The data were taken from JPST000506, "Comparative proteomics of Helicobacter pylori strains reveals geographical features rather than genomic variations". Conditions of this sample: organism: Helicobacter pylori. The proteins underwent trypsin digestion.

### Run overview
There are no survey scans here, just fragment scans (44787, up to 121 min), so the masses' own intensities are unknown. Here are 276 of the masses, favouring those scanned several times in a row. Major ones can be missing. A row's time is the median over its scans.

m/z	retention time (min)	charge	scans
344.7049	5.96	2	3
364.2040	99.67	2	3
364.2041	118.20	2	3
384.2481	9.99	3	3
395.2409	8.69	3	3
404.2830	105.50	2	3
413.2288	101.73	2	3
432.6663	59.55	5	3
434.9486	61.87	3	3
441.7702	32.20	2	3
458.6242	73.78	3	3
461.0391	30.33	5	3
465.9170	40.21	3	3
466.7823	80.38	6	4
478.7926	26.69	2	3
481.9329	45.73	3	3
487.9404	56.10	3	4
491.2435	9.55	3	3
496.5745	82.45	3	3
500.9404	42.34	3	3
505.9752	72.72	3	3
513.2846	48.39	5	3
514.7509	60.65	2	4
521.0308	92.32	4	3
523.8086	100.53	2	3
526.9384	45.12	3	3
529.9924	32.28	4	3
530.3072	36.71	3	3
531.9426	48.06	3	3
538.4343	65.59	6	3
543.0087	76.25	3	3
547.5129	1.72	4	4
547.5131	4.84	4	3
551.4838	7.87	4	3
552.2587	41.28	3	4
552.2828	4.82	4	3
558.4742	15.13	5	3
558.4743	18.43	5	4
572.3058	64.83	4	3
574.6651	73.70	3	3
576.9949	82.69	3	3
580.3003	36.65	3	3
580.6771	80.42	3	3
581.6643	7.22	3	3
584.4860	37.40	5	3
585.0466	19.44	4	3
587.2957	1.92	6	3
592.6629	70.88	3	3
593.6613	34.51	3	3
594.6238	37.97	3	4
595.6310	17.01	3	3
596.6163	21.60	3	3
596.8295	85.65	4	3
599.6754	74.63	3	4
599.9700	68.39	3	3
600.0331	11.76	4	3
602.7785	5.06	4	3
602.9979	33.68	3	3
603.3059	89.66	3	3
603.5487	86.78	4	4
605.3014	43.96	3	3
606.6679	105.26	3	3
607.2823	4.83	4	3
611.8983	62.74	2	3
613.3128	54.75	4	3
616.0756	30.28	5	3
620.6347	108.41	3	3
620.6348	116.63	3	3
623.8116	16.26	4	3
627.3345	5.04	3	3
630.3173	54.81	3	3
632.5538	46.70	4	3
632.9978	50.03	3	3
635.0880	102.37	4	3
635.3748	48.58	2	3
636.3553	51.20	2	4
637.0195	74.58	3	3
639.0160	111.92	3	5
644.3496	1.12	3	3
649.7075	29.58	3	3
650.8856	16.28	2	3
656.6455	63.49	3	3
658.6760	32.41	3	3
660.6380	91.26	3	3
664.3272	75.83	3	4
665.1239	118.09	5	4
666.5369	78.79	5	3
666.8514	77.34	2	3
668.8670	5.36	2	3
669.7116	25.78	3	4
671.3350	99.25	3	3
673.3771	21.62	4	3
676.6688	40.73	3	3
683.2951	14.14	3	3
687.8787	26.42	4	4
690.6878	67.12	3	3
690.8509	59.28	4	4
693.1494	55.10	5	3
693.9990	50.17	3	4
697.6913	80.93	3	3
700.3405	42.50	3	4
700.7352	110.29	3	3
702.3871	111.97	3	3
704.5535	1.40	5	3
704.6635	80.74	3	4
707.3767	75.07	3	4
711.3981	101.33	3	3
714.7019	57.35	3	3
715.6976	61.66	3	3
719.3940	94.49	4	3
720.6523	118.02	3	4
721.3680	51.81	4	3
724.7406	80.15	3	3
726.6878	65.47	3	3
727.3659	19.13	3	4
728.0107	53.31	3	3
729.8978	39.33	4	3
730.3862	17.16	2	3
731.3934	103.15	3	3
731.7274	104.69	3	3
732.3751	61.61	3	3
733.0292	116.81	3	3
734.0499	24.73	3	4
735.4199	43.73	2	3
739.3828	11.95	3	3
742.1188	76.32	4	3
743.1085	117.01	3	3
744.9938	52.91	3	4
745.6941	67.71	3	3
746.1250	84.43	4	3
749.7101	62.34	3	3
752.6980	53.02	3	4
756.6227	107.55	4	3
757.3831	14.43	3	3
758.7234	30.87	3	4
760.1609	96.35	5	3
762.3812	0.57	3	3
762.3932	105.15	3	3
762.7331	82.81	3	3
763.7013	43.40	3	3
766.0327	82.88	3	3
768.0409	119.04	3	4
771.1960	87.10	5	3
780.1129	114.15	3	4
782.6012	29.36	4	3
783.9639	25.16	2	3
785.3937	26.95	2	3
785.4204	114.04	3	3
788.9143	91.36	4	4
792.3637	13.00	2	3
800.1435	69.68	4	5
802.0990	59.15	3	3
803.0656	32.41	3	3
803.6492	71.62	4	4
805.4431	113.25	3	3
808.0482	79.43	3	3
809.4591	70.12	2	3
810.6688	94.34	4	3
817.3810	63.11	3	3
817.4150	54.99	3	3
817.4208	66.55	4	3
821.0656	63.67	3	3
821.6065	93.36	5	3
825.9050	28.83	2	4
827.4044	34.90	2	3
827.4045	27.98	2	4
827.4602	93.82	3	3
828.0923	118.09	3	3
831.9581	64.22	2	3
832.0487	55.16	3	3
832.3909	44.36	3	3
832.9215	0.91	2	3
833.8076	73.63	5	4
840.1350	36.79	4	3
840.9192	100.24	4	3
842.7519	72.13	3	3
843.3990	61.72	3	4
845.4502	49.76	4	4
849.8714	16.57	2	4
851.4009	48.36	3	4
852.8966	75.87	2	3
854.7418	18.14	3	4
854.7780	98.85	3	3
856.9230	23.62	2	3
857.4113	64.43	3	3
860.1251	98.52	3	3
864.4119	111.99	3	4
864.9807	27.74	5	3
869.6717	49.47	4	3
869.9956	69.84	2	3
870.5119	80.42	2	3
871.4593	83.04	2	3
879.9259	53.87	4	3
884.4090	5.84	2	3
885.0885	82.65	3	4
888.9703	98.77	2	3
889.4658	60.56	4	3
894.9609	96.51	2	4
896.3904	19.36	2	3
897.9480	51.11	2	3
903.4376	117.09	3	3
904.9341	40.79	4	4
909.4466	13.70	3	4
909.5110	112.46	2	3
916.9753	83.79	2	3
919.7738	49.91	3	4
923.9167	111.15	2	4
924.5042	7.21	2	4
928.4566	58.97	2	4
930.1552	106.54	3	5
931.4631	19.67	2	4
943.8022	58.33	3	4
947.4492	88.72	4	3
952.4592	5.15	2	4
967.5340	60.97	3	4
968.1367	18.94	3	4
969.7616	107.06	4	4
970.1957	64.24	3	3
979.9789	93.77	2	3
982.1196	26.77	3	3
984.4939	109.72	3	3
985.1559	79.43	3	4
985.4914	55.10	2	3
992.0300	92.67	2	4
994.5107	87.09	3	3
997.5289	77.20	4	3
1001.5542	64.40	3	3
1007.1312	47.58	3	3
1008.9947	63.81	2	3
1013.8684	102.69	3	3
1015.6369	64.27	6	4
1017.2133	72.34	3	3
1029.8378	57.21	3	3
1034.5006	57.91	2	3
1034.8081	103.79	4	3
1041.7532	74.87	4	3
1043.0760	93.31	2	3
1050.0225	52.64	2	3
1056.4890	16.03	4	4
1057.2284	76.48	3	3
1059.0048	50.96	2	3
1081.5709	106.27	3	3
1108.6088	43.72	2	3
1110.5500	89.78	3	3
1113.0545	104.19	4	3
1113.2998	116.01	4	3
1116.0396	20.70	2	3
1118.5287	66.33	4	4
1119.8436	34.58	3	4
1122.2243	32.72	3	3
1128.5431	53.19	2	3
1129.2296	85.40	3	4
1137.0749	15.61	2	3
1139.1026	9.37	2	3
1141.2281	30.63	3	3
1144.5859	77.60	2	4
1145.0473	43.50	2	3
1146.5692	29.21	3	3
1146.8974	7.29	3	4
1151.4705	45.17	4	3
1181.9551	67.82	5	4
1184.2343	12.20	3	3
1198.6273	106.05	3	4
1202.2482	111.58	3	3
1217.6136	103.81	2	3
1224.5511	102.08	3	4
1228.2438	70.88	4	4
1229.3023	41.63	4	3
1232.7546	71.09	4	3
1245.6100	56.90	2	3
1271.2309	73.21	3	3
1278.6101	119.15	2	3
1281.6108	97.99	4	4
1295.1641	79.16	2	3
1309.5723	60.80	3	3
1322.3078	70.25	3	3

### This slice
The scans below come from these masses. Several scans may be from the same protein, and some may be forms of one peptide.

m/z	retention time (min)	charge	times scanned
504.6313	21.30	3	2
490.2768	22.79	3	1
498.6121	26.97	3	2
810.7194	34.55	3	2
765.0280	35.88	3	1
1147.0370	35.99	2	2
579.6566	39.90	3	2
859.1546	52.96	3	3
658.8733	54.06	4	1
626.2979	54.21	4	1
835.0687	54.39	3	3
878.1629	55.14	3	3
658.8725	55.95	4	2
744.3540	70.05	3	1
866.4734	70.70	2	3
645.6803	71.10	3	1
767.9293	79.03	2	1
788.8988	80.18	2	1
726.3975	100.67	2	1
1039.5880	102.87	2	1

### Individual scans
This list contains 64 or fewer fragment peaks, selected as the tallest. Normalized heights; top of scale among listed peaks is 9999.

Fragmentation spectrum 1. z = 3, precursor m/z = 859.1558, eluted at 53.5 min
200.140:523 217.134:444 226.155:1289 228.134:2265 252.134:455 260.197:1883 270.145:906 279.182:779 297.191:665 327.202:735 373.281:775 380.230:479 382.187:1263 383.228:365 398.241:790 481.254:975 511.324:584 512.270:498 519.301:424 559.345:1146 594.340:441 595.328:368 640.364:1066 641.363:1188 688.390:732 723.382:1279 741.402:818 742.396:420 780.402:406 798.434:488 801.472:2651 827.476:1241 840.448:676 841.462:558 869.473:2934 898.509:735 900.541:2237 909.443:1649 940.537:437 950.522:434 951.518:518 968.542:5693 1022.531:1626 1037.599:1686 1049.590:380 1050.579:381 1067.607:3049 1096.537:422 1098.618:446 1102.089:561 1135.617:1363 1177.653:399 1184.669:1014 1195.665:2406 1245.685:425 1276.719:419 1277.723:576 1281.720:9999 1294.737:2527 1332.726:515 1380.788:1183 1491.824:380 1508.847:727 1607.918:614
Annotation: 260.197: y2 +IK, 373.281: y3 +I, 559.345: y5 +GE, 688.390: y6 +E, 801.472: y7 +L, 900.541: y8 +V, 1037.599: y9 +H, 519.301: y9^2+, 1184.669: y10 +F, 1281.720: y11 +P, 641.363: y11^2+, 1380.788: y12 +V, 1508.847: y13 +Q, 1607.918: y14 +V, 226.155: b2 +KP, 297.191: b3 +A, 398.241: b4 +T, 511.324: b5 +L, 640.364: b6 +E, 798.434: b8 +TG, 869.473: b9 +A, 968.542: b10 +V, 1067.607: b11 +V, 1195.665: b12 +Q, 1294.737: b13 +V, 1102.089: b21^2+, 1491.824: y13-NH3, 279.182: b3-H2O, 380.230: b4-H2O, 950.522: b10-H2O, 951.518: b10-NH3, 1049.590: b11-H2O, 1050.579: b11-NH3, 1177.653: b12-H2O, 1276.719: b13-H2O, 200.140: internal VQ-CO, 228.134: internal VQ, 252.134: internal PAT-H2O, 270.145: internal PAT, 327.202: internal VVQ, 382.187: internal PFH, 383.228: internal PATL, 481.254: internal VPFH, 512.270: internal PATLE, 594.340: internal PFHVL, 723.382: internal PFHVLE, 1277.723: b13-H2O M+1
Rank 1: KPATLETGAVVQVPFHVLEGEIIK (confidence 99%)
Protein: Elongation factor P (efp, P56004)

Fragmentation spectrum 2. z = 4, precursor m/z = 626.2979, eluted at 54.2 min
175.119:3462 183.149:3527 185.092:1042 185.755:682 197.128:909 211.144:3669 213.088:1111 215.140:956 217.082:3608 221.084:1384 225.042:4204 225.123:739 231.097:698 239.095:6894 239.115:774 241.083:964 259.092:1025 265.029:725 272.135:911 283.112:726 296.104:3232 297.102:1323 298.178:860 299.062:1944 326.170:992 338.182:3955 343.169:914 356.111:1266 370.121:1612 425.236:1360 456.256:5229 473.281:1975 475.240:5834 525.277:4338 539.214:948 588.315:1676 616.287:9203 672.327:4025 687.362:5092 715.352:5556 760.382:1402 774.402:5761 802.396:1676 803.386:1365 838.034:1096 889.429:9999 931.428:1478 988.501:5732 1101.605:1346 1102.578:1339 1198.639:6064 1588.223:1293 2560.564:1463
Annotation: 175.119: y1 +R, 338.182: y2 +Y, 475.240: y3 +H, 774.402: y5 +WI, 889.429: y6 +D, 988.501: y7 +V, 1198.639: y9 +PL, 272.135: b2 +DR, 343.169: b3 +A, 456.256: b4 +L, 616.287: b5 +C[Carbamidomethyl], 715.352: b6 +V, 931.428: b8 +SE, 687.362: a6, 183.149: internal PL-CO, 185.092: internal DP-CO, 211.144: internal PL, 213.088: internal DP, 217.082: internal SE, 231.097: internal EE-CO, 241.083: internal EE-H2O, 259.092: internal EE, 326.170: internal DPL, 425.236: internal DPLV
Rank 1: DRALC[Carbamidomethyl]VSEEEDPLVDWIHYR (confidence 99%)
Protein: Pyruvate kinase (B0X69_04185, A0A0S1XTT7)

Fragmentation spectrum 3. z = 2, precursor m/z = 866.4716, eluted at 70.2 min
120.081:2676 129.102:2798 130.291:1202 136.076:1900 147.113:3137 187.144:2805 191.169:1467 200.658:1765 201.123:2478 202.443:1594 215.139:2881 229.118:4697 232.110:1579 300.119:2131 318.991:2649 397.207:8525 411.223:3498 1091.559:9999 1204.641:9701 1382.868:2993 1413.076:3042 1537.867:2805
Annotation: 147.113: y1 +K, 1091.559: y10, 1204.641: y11 +I, 229.118: b2 +ID, 129.102: y1-H2O, 397.207: b4-H2O, 201.123: a2, 187.144: internal LT-CO, 215.139: internal LT
Rank 1: IDVSIISGNIEELTTK (confidence 90%)
Protein: Methionine import ATP-binding protein MetN (metN, O26096)

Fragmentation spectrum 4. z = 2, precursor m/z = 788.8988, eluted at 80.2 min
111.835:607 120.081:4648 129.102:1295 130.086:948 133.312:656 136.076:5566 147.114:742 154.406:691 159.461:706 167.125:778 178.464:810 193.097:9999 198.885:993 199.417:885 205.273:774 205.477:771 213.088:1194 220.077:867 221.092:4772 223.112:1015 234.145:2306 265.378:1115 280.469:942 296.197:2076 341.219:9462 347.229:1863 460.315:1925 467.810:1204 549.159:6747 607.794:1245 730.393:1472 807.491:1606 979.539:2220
Annotation: 147.114: y1 +K, 234.145: y2 +S, 347.229: y3 +L, 460.315: y4 +L, 807.491: y7 +SLF, 221.092: b2 +GY, 129.102: y1-H2O, 130.086: y1-NH3, 193.097: a2, 120.081: Imm-F, 136.076: Imm-Y
Rank 1: GYEAFSDSLFLLSK (confidence 90%)
Protein: a variant or close relative of DUF115 domain-containing protein (BB468_01555, A0AB36S3F0)

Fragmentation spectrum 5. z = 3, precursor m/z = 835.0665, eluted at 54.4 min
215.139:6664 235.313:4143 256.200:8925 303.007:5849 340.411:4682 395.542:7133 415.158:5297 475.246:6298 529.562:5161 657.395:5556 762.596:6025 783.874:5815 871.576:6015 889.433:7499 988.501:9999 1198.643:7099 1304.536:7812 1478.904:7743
Annotation: 475.246: y3 +HYR, 889.433: y6 +DWI, 988.501: y7 +V, 1198.643: y9 +PL, 1304.536: b11
Rank 1: DRALC[Carbamidomethyl]VSEEEDPLVDWIHYR as its M+1 isotope (confidence 60%)
Protein: Pyruvate kinase (B0X69_04185, A0A0S1XTT7), if the peptide is right

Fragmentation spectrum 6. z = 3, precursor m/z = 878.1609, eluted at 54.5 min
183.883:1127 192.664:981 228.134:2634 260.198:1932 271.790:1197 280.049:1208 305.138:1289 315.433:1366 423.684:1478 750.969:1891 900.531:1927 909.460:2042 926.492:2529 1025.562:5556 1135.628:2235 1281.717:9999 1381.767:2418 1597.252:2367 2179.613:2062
Annotation: 260.198: y2 +IK, 900.531: y8, 1281.717: y11 +PFH, 228.134: b4^2+, 926.492: b9, 1025.562: b10 +V, 909.460: b9-NH3
Rank 1: [Carbamidomethyl]-KPATLETGAVVQVPFHVLEGEIIK (confidence 30%)
Protein: Elongation factor P (efp, P56004), if the peptide is right

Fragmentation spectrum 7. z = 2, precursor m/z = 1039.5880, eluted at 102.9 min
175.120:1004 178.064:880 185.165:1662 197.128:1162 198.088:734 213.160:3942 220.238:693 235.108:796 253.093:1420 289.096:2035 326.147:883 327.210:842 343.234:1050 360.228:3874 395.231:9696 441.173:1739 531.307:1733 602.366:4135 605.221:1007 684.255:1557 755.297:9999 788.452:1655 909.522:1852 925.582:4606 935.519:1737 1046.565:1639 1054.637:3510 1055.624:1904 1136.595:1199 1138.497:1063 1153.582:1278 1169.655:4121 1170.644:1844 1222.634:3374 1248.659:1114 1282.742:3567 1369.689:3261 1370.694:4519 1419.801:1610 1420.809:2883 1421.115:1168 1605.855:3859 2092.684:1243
Annotation: 175.120: y1 +R, 602.366: y5, 925.582: y8 +PII, 1054.637: y9 +E, 1169.655: y10 +D, 1282.742: y11 +L, 1419.801: y12 +H, 1605.855: y14 +GE, 213.160: b2 +IV, 360.228: b3 +F, 909.522: b8, 1153.582: b10 +DE, 185.165: a2
Rank 1: IVFLGEHLDEPIISNLIR (confidence 99%)
Protein: a variant or close relative of Methionine import ATP-binding protein MetN (metN, O26096)

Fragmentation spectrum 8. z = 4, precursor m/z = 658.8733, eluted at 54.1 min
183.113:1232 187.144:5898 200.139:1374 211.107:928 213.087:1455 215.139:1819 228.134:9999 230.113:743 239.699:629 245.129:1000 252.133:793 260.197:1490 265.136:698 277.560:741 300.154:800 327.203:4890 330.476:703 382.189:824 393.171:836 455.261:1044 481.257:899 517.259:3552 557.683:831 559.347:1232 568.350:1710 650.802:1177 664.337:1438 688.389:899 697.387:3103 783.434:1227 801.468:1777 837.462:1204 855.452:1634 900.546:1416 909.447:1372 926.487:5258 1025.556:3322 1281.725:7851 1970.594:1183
Compared with scan 1, this peptide measures about 57.02 Da heavier. The peaks in common include scan 1's y2, y5, y6, y7, y8 and y11. Moved by the same mass: scan 1's b4 to 455.261, b5 to 568.350, b6 to 697.387, b8 to 855.452, b9 to 926.487.
Annotation: 260.197: y2 +IK, 187.144: y3^2+ +I, 559.347: y5 +GE, 688.389: y6 +E, 801.468: y7 +L, 900.546: y8 +V, 1281.725: y11 +PFH, 455.261: b4, 228.134: b4^2+, 568.350: b5 +L, 697.387: b6 +E, 855.452: b8 +TG, 926.487: b9 +A, 1025.556: b10 +V, 837.462: b8-H2O, 215.139: internal TL, 230.113: internal TGA, 245.129: internal PF, 300.154: internal LEG, 327.203: internal VVQ, 382.189: internal PFH, 481.257: internal VPFH
Rank 1: [Carbamidomethyl]-KPATLETGAVVQVPFHVLEGEIIK (confidence 65%) / K[Carbamidomethyl]PATLETGAVVQVPFHVLEGEIIK (confidence 5%)
Positional isomers that this scan does not fully resolve.
Protein: Elongation factor P (efp, P56004), if the peptide is right

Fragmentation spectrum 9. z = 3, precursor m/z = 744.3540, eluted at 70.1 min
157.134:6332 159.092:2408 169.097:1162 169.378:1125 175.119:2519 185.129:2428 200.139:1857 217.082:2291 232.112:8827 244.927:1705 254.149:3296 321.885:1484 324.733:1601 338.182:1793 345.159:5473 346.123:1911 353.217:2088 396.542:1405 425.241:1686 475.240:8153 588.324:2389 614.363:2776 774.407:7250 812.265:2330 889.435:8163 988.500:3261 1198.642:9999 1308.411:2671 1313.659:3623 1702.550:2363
Relative to scan 2, this peptide measures about 271.12 Da lighter. Recurring here: scan 2's y1, y2, y3, y5, y6, y7 and y9. Shifted by that mass: that scan's b4 to 185.129 (b2 here), b5 to 345.159 (b3 here).
Annotation: 175.119: y1 +R, 338.182: y2 +Y, 475.240: y3 +H, 588.324: y4 +I, 774.407: y5 +W, 889.435: y6 +D, 988.500: y7 +V, 1198.642: y9 +PL, 1313.659: y10 +D, 185.129: b2 +AL, 345.159: b3 +C[Carbamidomethyl], 157.134: a2, 217.082: internal SE, 346.123: internal SEE, 425.241: internal DPLV, 159.092: Imm-W
Rank 1: ALC[Carbamidomethyl]VSEEEDPLVDWIHYR (confidence 99%)
Protein: Pyruvate kinase (B0X69_04185, A0A0S1XTT7)

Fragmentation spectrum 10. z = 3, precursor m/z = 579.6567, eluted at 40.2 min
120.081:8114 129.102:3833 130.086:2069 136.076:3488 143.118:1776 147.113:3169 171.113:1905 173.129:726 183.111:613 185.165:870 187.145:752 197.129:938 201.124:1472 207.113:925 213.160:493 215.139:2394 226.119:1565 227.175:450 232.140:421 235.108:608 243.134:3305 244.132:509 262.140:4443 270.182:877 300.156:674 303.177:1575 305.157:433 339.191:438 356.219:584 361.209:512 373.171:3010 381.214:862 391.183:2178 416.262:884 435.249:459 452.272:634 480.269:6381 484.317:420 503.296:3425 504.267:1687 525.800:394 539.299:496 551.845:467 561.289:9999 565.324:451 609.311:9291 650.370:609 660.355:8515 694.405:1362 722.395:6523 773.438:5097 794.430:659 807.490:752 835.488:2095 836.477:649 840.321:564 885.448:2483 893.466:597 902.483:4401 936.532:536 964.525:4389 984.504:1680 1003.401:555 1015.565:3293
Annotation: 147.113: y1 +K, 262.140: y2 +D, 391.183: y3 +E, 504.267: y4 +L, 561.289: y5 +G, 660.355: y6 +V, 773.438: y7 +L, 902.483: y8 +E, 1015.565: y9 +L, 480.269: b4, 609.311: b5 +E, 305.157: b5^2+, 722.395: b6 +L, 835.488: b7 +L, 964.525: b8 +E, 129.102: y1-H2O, 130.086: y1-NH3, 244.132: y2-H2O, 373.171: y3-H2O, 885.448: y8-NH3, 452.272: a4, 936.532: a8, 143.118: internal GL-CO, 171.113: internal GL, 185.165: internal LV-CO, 213.160: internal LV, 215.139: internal EL-CO, 227.175: internal LL, 243.134: internal EL, 270.182: internal LVG, 300.156: internal GLE, 356.219: internal ELL
Rank 1: SRVHELLELVGLEDK (confidence 99%)
Protein: Methionine import ATP-binding protein MetN (metN, O26096)

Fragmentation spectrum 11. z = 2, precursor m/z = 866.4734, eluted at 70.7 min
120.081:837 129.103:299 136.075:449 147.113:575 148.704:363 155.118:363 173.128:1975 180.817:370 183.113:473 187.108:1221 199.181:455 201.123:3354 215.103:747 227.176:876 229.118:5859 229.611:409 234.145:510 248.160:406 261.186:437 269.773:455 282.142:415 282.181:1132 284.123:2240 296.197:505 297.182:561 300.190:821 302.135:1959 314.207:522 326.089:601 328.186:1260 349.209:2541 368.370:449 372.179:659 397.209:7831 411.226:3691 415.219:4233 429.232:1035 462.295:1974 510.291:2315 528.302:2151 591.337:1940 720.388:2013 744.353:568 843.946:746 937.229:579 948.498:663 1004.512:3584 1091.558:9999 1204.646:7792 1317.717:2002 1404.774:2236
The same precursor as scan 3. Shared peaks include that scan's b2, y1, y10 and y11.
Annotation: 147.113: y1 +K, 248.160: y2 +T, 349.209: y3 +T, 462.295: y4 +L, 591.337: y5 +E, 720.388: y6 +E, 1004.512: y9 +GNI, 1091.558: y10 +S, 1204.646: y11 +I, 1317.717: y12 +I, 1404.774: y13 +S, 229.118: b2 +ID, 328.186: b3 +V, 415.219: b4 +S, 528.302: b5 +I, 129.103: y1-H2O, 397.209: b4-H2O, 510.291: b5-H2O, 201.123: a2, 300.190: a3, 187.108: internal VS, 199.181: internal II-CO, 215.103: internal DV, 227.176: internal II, 284.123: internal DVS-H2O, 296.197: internal SII-H2O, 302.135: internal DVS, 314.207: internal SII, 372.179: internal IEE
Rank 1: IDVSIISGNIEELTTK (confidence 99%)
Protein: Methionine import ATP-binding protein MetN (metN, O26096)

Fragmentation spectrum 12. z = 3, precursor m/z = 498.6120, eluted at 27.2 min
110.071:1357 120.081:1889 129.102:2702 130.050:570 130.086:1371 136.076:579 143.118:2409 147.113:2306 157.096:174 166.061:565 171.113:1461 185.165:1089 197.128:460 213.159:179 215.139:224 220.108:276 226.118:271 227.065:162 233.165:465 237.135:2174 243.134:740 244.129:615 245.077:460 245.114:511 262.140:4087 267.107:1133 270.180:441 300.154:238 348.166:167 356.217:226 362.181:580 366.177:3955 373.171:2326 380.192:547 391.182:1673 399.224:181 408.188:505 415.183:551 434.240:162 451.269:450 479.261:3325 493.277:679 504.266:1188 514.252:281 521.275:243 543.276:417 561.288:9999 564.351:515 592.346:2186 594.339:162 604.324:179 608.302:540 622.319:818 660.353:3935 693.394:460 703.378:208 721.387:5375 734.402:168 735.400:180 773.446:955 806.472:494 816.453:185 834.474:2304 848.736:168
Relative to scan 10, this peptide measures about 243.13 Da lighter. Shared peaks include that scan's y1, y2, y3, y4, y5, y6 and y7. Moved by the same mass: scan 10's b4 to 237.135 (b2 here), b5 to 366.177 (b3 here), b6 to 479.261 (b4 here), b7 to 592.346 (b5 here), b8 to 721.387 (b6 here).
Annotation: 147.113: y1 +K, 262.140: y2 +D, 391.182: y3 +E, 504.266: y4 +L, 561.288: y5 +G, 660.353: y6 +V, 773.446: y7 +L, 237.135: b2 +VH, 366.177: b3 +E, 479.261: b4 +L, 592.346: b5 +L, 721.387: b6 +E, 834.474: b7 +L, 129.102: y1-H2O, 130.086: y1-NH3, 244.129: y2-H2O, 245.114: y2-NH3, 373.171: y3-H2O, 543.276: y5-H2O, 348.166: b3-H2O, 703.378: b6-H2O, 451.269: a4, 564.351: a5, 693.394: a6, 806.472: a7, 143.118: internal GL-CO, 157.096: internal VG, 171.113: internal GL, 185.165: internal LV-CO, 213.159: internal LV, 215.139: internal EL-CO, 227.065: internal ED-H2O, 243.134: internal EL, 245.077: internal ED, 267.107: internal HE, 270.180: internal LVG, 300.154: internal GLE, 356.217: internal ELL, 362.181: internal HEL-H2O, 380.192: internal HEL, 399.224: internal ELVG, 415.183: internal GLED, 493.277: internal HELL, 110.071: Imm-H
Rank 1: VHELLELVGLEDK (confidence 99%)
Protein: Methionine import ATP-binding protein MetN (metN, O26096)

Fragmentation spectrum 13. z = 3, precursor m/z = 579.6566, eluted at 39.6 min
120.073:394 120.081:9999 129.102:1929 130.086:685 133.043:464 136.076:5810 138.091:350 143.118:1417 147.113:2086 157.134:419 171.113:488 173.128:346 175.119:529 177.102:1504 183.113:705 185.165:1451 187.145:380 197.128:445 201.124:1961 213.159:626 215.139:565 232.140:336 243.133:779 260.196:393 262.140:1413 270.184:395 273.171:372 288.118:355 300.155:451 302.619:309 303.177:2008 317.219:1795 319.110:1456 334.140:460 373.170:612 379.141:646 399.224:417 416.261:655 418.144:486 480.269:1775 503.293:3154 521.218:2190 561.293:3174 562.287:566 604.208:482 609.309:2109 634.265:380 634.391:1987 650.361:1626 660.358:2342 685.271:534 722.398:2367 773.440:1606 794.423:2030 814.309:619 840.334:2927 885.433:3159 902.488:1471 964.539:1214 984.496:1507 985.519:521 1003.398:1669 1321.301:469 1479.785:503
Same precursor as scan 10. Shared peaks include that scan's b6, b8, y1, y2, y5, y6, y7 and y8.
Annotation: 147.113: y1 +K, 262.140: y2 +D, 561.293: y5 +GLE, 660.358: y6 +V, 773.440: y7 +L, 902.488: y8 +E, 480.269: b4, 609.309: b5 +E, 722.398: b6 +L, 964.539: b8 +LE, 129.102: y1-H2O, 130.086: y1-NH3, 373.170: y3-H2O, 270.184: internal LVG, 300.155: internal GLE, 399.224: internal ELVG
Rank 1: SRVHELLELVGLEDK (confidence 99%)
Protein: Methionine import ATP-binding protein MetN (metN, O26096)

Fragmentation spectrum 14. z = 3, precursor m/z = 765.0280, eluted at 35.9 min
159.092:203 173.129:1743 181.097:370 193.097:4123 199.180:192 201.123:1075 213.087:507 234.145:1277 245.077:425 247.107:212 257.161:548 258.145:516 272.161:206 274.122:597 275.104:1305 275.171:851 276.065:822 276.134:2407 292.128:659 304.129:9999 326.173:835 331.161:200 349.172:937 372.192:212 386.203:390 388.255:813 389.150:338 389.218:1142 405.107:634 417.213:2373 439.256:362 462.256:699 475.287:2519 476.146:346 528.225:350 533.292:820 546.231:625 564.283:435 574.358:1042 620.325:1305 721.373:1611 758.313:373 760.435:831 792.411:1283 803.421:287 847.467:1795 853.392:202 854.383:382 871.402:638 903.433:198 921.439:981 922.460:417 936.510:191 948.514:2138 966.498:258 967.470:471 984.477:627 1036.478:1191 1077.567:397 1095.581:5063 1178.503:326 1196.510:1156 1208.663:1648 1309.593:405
Annotation: 234.145: y2 +SK, 349.172: y3 +D, 462.256: y4 +L, 533.292: y5 +A, 620.325: y6 +S, 721.373: y7 +T, 792.411: y8 +A, 1036.478: y10 +DE, 1196.510: y11 +C[Carbamidomethyl], 1309.593: y12 +L, 201.123: b2 +SL, 272.161: b3 +A, 386.203: b4 +N, 546.231: b5 +C[Carbamidomethyl], 758.313: b7 +PD, 871.402: b8 +L, 984.477: b9 +L, 331.161: y3-H2O, 258.145: y5-H2O^2+, 903.433: y9-H2O, 1178.503: y11-H2O, 528.225: b5-H2O, 853.392: b8-H2O, 173.129: a2, 326.173: internal PDL, 389.150: internal LC[Carbamidomethyl]D, 405.107: internal C[Carbamidomethyl]DE, 439.256: internal PDLL, 476.146: internal C[Carbamidomethyl]DEA
Rank 1: SLANC[Carbamidomethyl]PDLLLC[Carbamidomethyl]DEATSALDSK (confidence 99%)
Protein: Methionine import ATP-binding protein MetN (metN, O26096)

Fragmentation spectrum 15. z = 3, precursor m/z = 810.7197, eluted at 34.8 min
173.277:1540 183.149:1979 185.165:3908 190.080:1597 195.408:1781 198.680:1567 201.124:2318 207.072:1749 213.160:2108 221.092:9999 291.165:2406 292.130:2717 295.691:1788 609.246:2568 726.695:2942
Annotation: 291.165: y3 +GSK, 221.092: b2 +YG, 292.130: b3 +A
Rank 1: YGAYSLSGEYAYDRPFLWGSK (confidence 60%)
Protein: Cytochrome-c oxidase, cbb3-type subunit II (ccoO, A0A496JFL0), if the peptide is right

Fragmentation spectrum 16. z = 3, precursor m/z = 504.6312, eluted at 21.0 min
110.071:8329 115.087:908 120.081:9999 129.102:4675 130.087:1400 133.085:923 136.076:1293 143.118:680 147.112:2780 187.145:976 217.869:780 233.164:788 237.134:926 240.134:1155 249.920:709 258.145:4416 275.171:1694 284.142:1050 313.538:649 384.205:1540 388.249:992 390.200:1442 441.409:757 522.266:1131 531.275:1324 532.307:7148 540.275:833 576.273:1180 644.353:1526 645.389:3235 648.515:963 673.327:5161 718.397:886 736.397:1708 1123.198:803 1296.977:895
Annotation: 147.112: y1 +K, 275.171: y2 +Q, 388.249: y3 +I, 532.307: y5 +SG, 645.389: y6 +L, 540.275: b5, 129.102: y1-H2O, 130.087: y1-NH3, 258.145: y2-NH3, 522.266: b5-H2O, 736.397: b7-H2O, 110.071: Imm-H
Rank 1: TTHSILTLLSGIQK (confidence 90%)
Protein: Methionine import ATP-binding protein MetN (metN, O26096)
Apparently also in the isolation window: IFVHFPVPWNEK (3+), giving 390.200: y3, 576.273: y4, 644.353: b5, 673.327: y5

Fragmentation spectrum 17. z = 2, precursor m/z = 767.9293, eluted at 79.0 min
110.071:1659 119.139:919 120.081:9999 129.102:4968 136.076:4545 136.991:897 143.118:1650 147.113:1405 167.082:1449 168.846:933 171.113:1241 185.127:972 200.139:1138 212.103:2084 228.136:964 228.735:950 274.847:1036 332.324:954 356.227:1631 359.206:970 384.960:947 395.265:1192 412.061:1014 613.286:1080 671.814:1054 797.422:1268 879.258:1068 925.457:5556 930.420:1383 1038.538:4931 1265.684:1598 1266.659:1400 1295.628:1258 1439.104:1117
Annotation: 147.113: y1 +K, 613.286: y5, 925.457: y9, 1038.538: y10 +L, 1265.684: y13 +GGI, 171.113: b2 +IG, 129.102: y1-H2O, 143.118: a2, 228.136: internal GGI, 136.076: Imm-Y
Rank 1: IGVGGILGALAYDSTK (confidence 90%)
Protein: Outer membrane beta-barrel protein HofE (BB451_07510, A0AB73R0K7)

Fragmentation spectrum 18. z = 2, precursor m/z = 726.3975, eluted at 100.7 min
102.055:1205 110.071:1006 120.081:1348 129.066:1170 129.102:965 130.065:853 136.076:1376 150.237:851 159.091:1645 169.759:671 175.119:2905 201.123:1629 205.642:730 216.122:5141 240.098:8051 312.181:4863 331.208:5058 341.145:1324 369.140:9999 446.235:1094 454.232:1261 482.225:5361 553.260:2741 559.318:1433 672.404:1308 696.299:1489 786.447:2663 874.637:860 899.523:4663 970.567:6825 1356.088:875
Annotation: 175.119: y1 +R, 331.208: y3 +GV, 446.235: y4 +D, 559.318: y5 +L, 672.404: y6 +L, 786.447: y7 +N, 899.523: y8 +L, 970.567: y9 +A, 240.098: b2 +[Gln->pyro-Glu]-QQ, 369.140: b3 +E, 482.225: b4 +I, 553.260: b5 +A, 341.145: a3, 454.232: a4, 102.055: Imm-E
Rank 1: [Gln->pyro-Glu]-QQEIALNLLDGVR (confidence 99%)
Protein: Periplasmic protein (HGK51_02730, A0ABD7CCC4)

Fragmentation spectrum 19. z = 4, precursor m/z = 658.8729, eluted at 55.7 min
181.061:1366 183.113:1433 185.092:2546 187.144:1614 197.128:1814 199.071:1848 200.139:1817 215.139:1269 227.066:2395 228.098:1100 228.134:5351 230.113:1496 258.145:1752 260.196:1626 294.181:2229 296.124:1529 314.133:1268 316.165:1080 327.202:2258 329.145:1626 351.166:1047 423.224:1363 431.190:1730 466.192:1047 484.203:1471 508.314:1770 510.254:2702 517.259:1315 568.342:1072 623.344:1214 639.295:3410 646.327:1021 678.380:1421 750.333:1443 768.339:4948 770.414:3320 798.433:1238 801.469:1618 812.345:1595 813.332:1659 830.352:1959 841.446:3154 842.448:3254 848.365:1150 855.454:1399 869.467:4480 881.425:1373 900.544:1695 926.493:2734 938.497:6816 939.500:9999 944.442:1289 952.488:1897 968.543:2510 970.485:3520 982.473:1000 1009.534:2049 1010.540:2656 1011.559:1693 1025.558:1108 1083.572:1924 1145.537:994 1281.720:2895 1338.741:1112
Against scan 1, this peptide measures about 57.02 Da heavier. Shared peaks include that scan's y2, y7, y8 and y11. Moved by the same mass: scan 1's b5 to 568.342, b8 to 855.454, b9 to 926.493, b10 to 1025.558.
Annotation: 260.196: y2 +IK, 187.144: y3^2+ +I, 801.469: y7, 900.544: y8 +V, 1281.720: y11 +PFH, 968.543: y18^2+, 228.134: b4^2+, 568.342: b5 +L, 798.433: b7 +ET, 855.454: b8 +G, 926.493: b9 +A, 1025.558: b10 +V
Rank 1: [Carbamidomethyl]-KPATLETGAVVQVPFHVLEGEIIK (confidence 60%) / K[Carbamidomethyl]PATLETGAVVQVPFHVLEGEIIK (confidence 10%)
Positional isomers that this scan does not fully resolve.
Protein: Elongation factor P (efp, P56004), if the peptide is right

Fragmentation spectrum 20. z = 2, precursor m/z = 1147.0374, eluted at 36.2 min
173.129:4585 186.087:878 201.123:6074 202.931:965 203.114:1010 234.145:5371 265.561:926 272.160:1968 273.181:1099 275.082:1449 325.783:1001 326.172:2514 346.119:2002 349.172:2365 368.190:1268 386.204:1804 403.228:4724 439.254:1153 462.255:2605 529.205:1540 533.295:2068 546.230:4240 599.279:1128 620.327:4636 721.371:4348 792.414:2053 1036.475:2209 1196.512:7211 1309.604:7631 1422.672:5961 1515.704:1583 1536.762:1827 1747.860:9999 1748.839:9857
Same neutral mass as scan 14, in a different charge state and at about the same time. The peaks in common include that scan's y4, y5, y6, y7, y8, y10, y11 and y12.
Annotation: 234.145: y2 +SK, 349.172: y3 +D, 462.255: y4 +L, 533.295: y5 +A, 620.327: y6 +S, 721.371: y7 +T, 792.414: y8 +A, 1036.475: y10 +DE, 1196.512: y11 +C[Carbamidomethyl], 1309.604: y12 +L, 1422.672: y13 +L, 1747.860: y16 +PDL, 201.123: b2 +SL, 272.160: b3 +A, 386.204: b4 +N, 546.230: b5 +C[Carbamidomethyl], 368.190: b4-H2O, 529.205: b5-NH3, 173.129: a2, 186.087: internal AN, 275.082: internal NC[Carbamidomethyl], 326.172: internal PDL, 346.119: internal ANC[Carbamidomethyl], 439.254: internal PDLL
Rank 1: SLANC[Carbamidomethyl]PDLLLC[Carbamidomethyl]DEATSALDSK (confidence 99%)
Protein: Methionine import ATP-binding protein MetN (metN, O26096)

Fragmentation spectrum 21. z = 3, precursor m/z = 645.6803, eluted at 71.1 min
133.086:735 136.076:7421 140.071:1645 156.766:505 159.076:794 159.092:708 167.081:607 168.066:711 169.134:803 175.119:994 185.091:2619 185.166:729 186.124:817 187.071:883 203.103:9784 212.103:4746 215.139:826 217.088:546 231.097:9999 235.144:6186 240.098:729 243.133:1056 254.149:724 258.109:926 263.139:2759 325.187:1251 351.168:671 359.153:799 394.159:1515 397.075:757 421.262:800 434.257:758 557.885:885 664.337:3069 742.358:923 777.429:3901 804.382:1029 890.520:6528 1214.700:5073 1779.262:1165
Annotation: 175.119: y1 +R, 434.257: y3 +MK, 664.337: y5 +ET, 777.429: y6 +I, 890.520: y7 +L, 1214.700: y10 +PNI, 231.097: b2 +TE, 394.159: b3 +Y, 203.103: a2, 212.103: internal PN, 215.139: internal IE-CO, 235.144: internal YV-CO, 243.133: internal IE, 263.139: internal YV, 325.187: internal PNI, 136.076: Imm-Y
Rank 1: TEYVLDPNILIETMKR (confidence 99%)
Protein: Periplasmic protein (HGK51_02730, A0ABD7CCC4)

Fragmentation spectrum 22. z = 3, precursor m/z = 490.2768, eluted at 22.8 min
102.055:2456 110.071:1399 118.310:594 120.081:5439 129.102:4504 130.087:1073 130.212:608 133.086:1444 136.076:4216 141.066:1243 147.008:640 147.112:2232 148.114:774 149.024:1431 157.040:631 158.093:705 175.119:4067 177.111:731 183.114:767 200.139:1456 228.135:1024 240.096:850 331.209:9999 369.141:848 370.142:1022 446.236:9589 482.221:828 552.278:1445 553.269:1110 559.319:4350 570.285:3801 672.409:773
Against scan 18, the neutral mass is about 17.03 Da heavier. Shared peaks include scan 18's y1, y3, y4, y5 and y6. Shifted by that mass: scan 18's b5 to 570.285.
Annotation: 175.119: y1 +R, 331.209: y3 +GV, 446.236: y4 +D, 559.319: y5 +L, 672.409: y6 +L, 570.285: b5, 158.093: y1-NH3, 240.096: b2-NH3, 369.141: b3-NH3, 482.221: b4-NH3, 552.278: b5-H2O, 200.139: internal LN-CO, 228.135: internal LN, 102.055: Imm-E
Rank 1: QQEIALNLLDGVR (confidence 99%)
Protein: Periplasmic protein (HGK51_02730, A0ABD7CCC4)

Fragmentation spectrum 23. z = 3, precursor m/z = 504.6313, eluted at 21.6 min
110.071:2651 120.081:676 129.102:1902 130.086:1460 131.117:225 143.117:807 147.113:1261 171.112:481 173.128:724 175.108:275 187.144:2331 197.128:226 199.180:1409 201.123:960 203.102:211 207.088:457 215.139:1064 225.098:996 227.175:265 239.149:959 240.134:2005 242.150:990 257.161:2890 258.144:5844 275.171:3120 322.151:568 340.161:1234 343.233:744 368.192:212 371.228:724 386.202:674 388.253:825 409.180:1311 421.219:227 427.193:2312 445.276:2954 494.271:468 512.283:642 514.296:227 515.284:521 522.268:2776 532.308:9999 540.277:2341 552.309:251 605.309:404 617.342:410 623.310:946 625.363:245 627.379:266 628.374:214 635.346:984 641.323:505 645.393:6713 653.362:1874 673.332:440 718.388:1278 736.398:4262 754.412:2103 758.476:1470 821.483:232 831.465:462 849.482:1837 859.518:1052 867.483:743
Same precursor as scan 16. The peaks in common include scan 16's b5, y1, y2, y3, y5 and y6.
Annotation: 147.113: y1 +K, 275.171: y2 +Q, 388.253: y3 +I, 445.276: y4 +G, 532.308: y5 +S, 645.393: y6 +L, 758.476: y7 +L, 859.518: y8 +T, 203.102: b2 +TT, 340.161: b3 +H, 427.193: b4 +S, 540.277: b5 +I, 653.362: b6 +L, 754.412: b7 +T, 129.102: y1-H2O, 130.086: y1-NH3, 257.161: y2-H2O, 258.144: y2-NH3, 371.228: y3-NH3, 514.296: y5-H2O, 515.284: y5-NH3, 627.379: y6-H2O, 322.151: b3-H2O, 409.180: b4-H2O, 522.268: b5-H2O, 635.346: b6-H2O, 736.398: b7-H2O, 849.482: b8-H2O, 175.108: a2, 512.283: a5, 625.363: a6, 143.117: internal GI-CO, 171.112: internal GI, 173.128: internal SI-CO, 187.144: internal LT-CO, 197.128: internal LT-H2O, 199.180: internal IL-CO, 201.123: internal SI, 207.088: internal HS-H2O, 215.139: internal LT, 225.098: internal HS, 227.175: internal IL, 242.150: internal IQ, 386.202: internal SGIQ, 110.071: Imm-H
Rank 1: TTHSILTLLSGIQK (confidence 99%)
Protein: Methionine import ATP-binding protein MetN (metN, O26096)

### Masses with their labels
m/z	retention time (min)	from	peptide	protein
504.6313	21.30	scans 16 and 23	TTHSILTLLSGIQK	metN
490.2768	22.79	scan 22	QQEIALNLLDGVR	Periplasmic protein (A0ABD7CCC4)
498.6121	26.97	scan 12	VHELLELVGLEDK	metN
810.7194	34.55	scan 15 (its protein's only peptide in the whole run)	YGAYSLSGEYAYDRPFLWGSK (uncertain)	ccoO, if the peptide is right (rests on one peptide)
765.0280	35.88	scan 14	SLANC[Carbamidomethyl]PDLLLC[Carbamidomethyl]DEATSALDSK	metN
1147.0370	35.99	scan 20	SLANC[Carbamidomethyl]PDLLLC[Carbamidomethyl]DEATSALDSK	metN
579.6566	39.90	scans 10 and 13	SRVHELLELVGLEDK	metN
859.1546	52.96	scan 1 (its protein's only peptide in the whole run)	KPATLETGAVVQVPFHVLEGEIIK	efp (rests on one peptide)
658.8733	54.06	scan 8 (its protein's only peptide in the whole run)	[Carbamidomethyl]-KPATLETGAVVQVPFHVLEGEIIK (uncertain)	efp, if the peptide is right (rests on one peptide)
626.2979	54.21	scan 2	DRALC[Carbamidomethyl]VSEEEDPLVDWIHYR	Pyruvate kinase (A0A0S1XTT7)
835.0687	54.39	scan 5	DRALC[Carbamidomethyl]VSEEEDPLVDWIHYR as its M+1 isotope (uncertain)	Pyruvate kinase (A0A0S1XTT7), if the peptide is right
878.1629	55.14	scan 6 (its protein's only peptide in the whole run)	[Carbamidomethyl]-KPATLETGAVVQVPFHVLEGEIIK (only a guess)	efp, if the peptide is right (rests on one peptide)
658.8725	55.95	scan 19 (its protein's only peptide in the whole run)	[Carbamidomethyl]-KPATLETGAVVQVPFHVLEGEIIK (uncertain)	efp, if the peptide is right (rests on one peptide)
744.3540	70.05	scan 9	ALC[Carbamidomethyl]VSEEEDPLVDWIHYR	Pyruvate kinase (A0A0S1XTT7)
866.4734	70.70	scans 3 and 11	IDVSIISGNIEELTTK	metN
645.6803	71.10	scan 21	TEYVLDPNILIETMKR	Periplasmic protein (A0ABD7CCC4)
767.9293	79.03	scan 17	IGVGGILGALAYDSTK	Outer membrane beta-barrel protein HofE (A0AB73R0K7)
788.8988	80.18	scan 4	GYEAFSDSLFLLSK	a variant or close relative of DUF115 domain-containing protein (A0AB36S3F0)
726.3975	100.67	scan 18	[Gln->pyro-Glu]-QQEIALNLLDGVR	Periplasmic protein (A0ABD7CCC4)
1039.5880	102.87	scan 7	IVFLGEHLDEPIISNLIR	a variant or close relative of metN

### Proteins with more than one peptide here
- Scans 2 and 9: 2 peptides of Pyruvate kinase (B0X69_04185, A0A0S1XTT7). These scans cover residues 91-110 of its 167 residues. Scan 5 may belong here too.
- Scans 3, 7, 10, 11, 12, 13, 14, 16, 20 and 23: 6 peptides of Methionine import ATP-binding protein MetN (metN, O26096) or of its close relatives.
- Scans 18, 21 and 22: 2 peptides of Periplasmic protein (HGK51_02730, A0ABD7CCC4). These scans cover residues 130-145 and 236-248 of its 273 residues.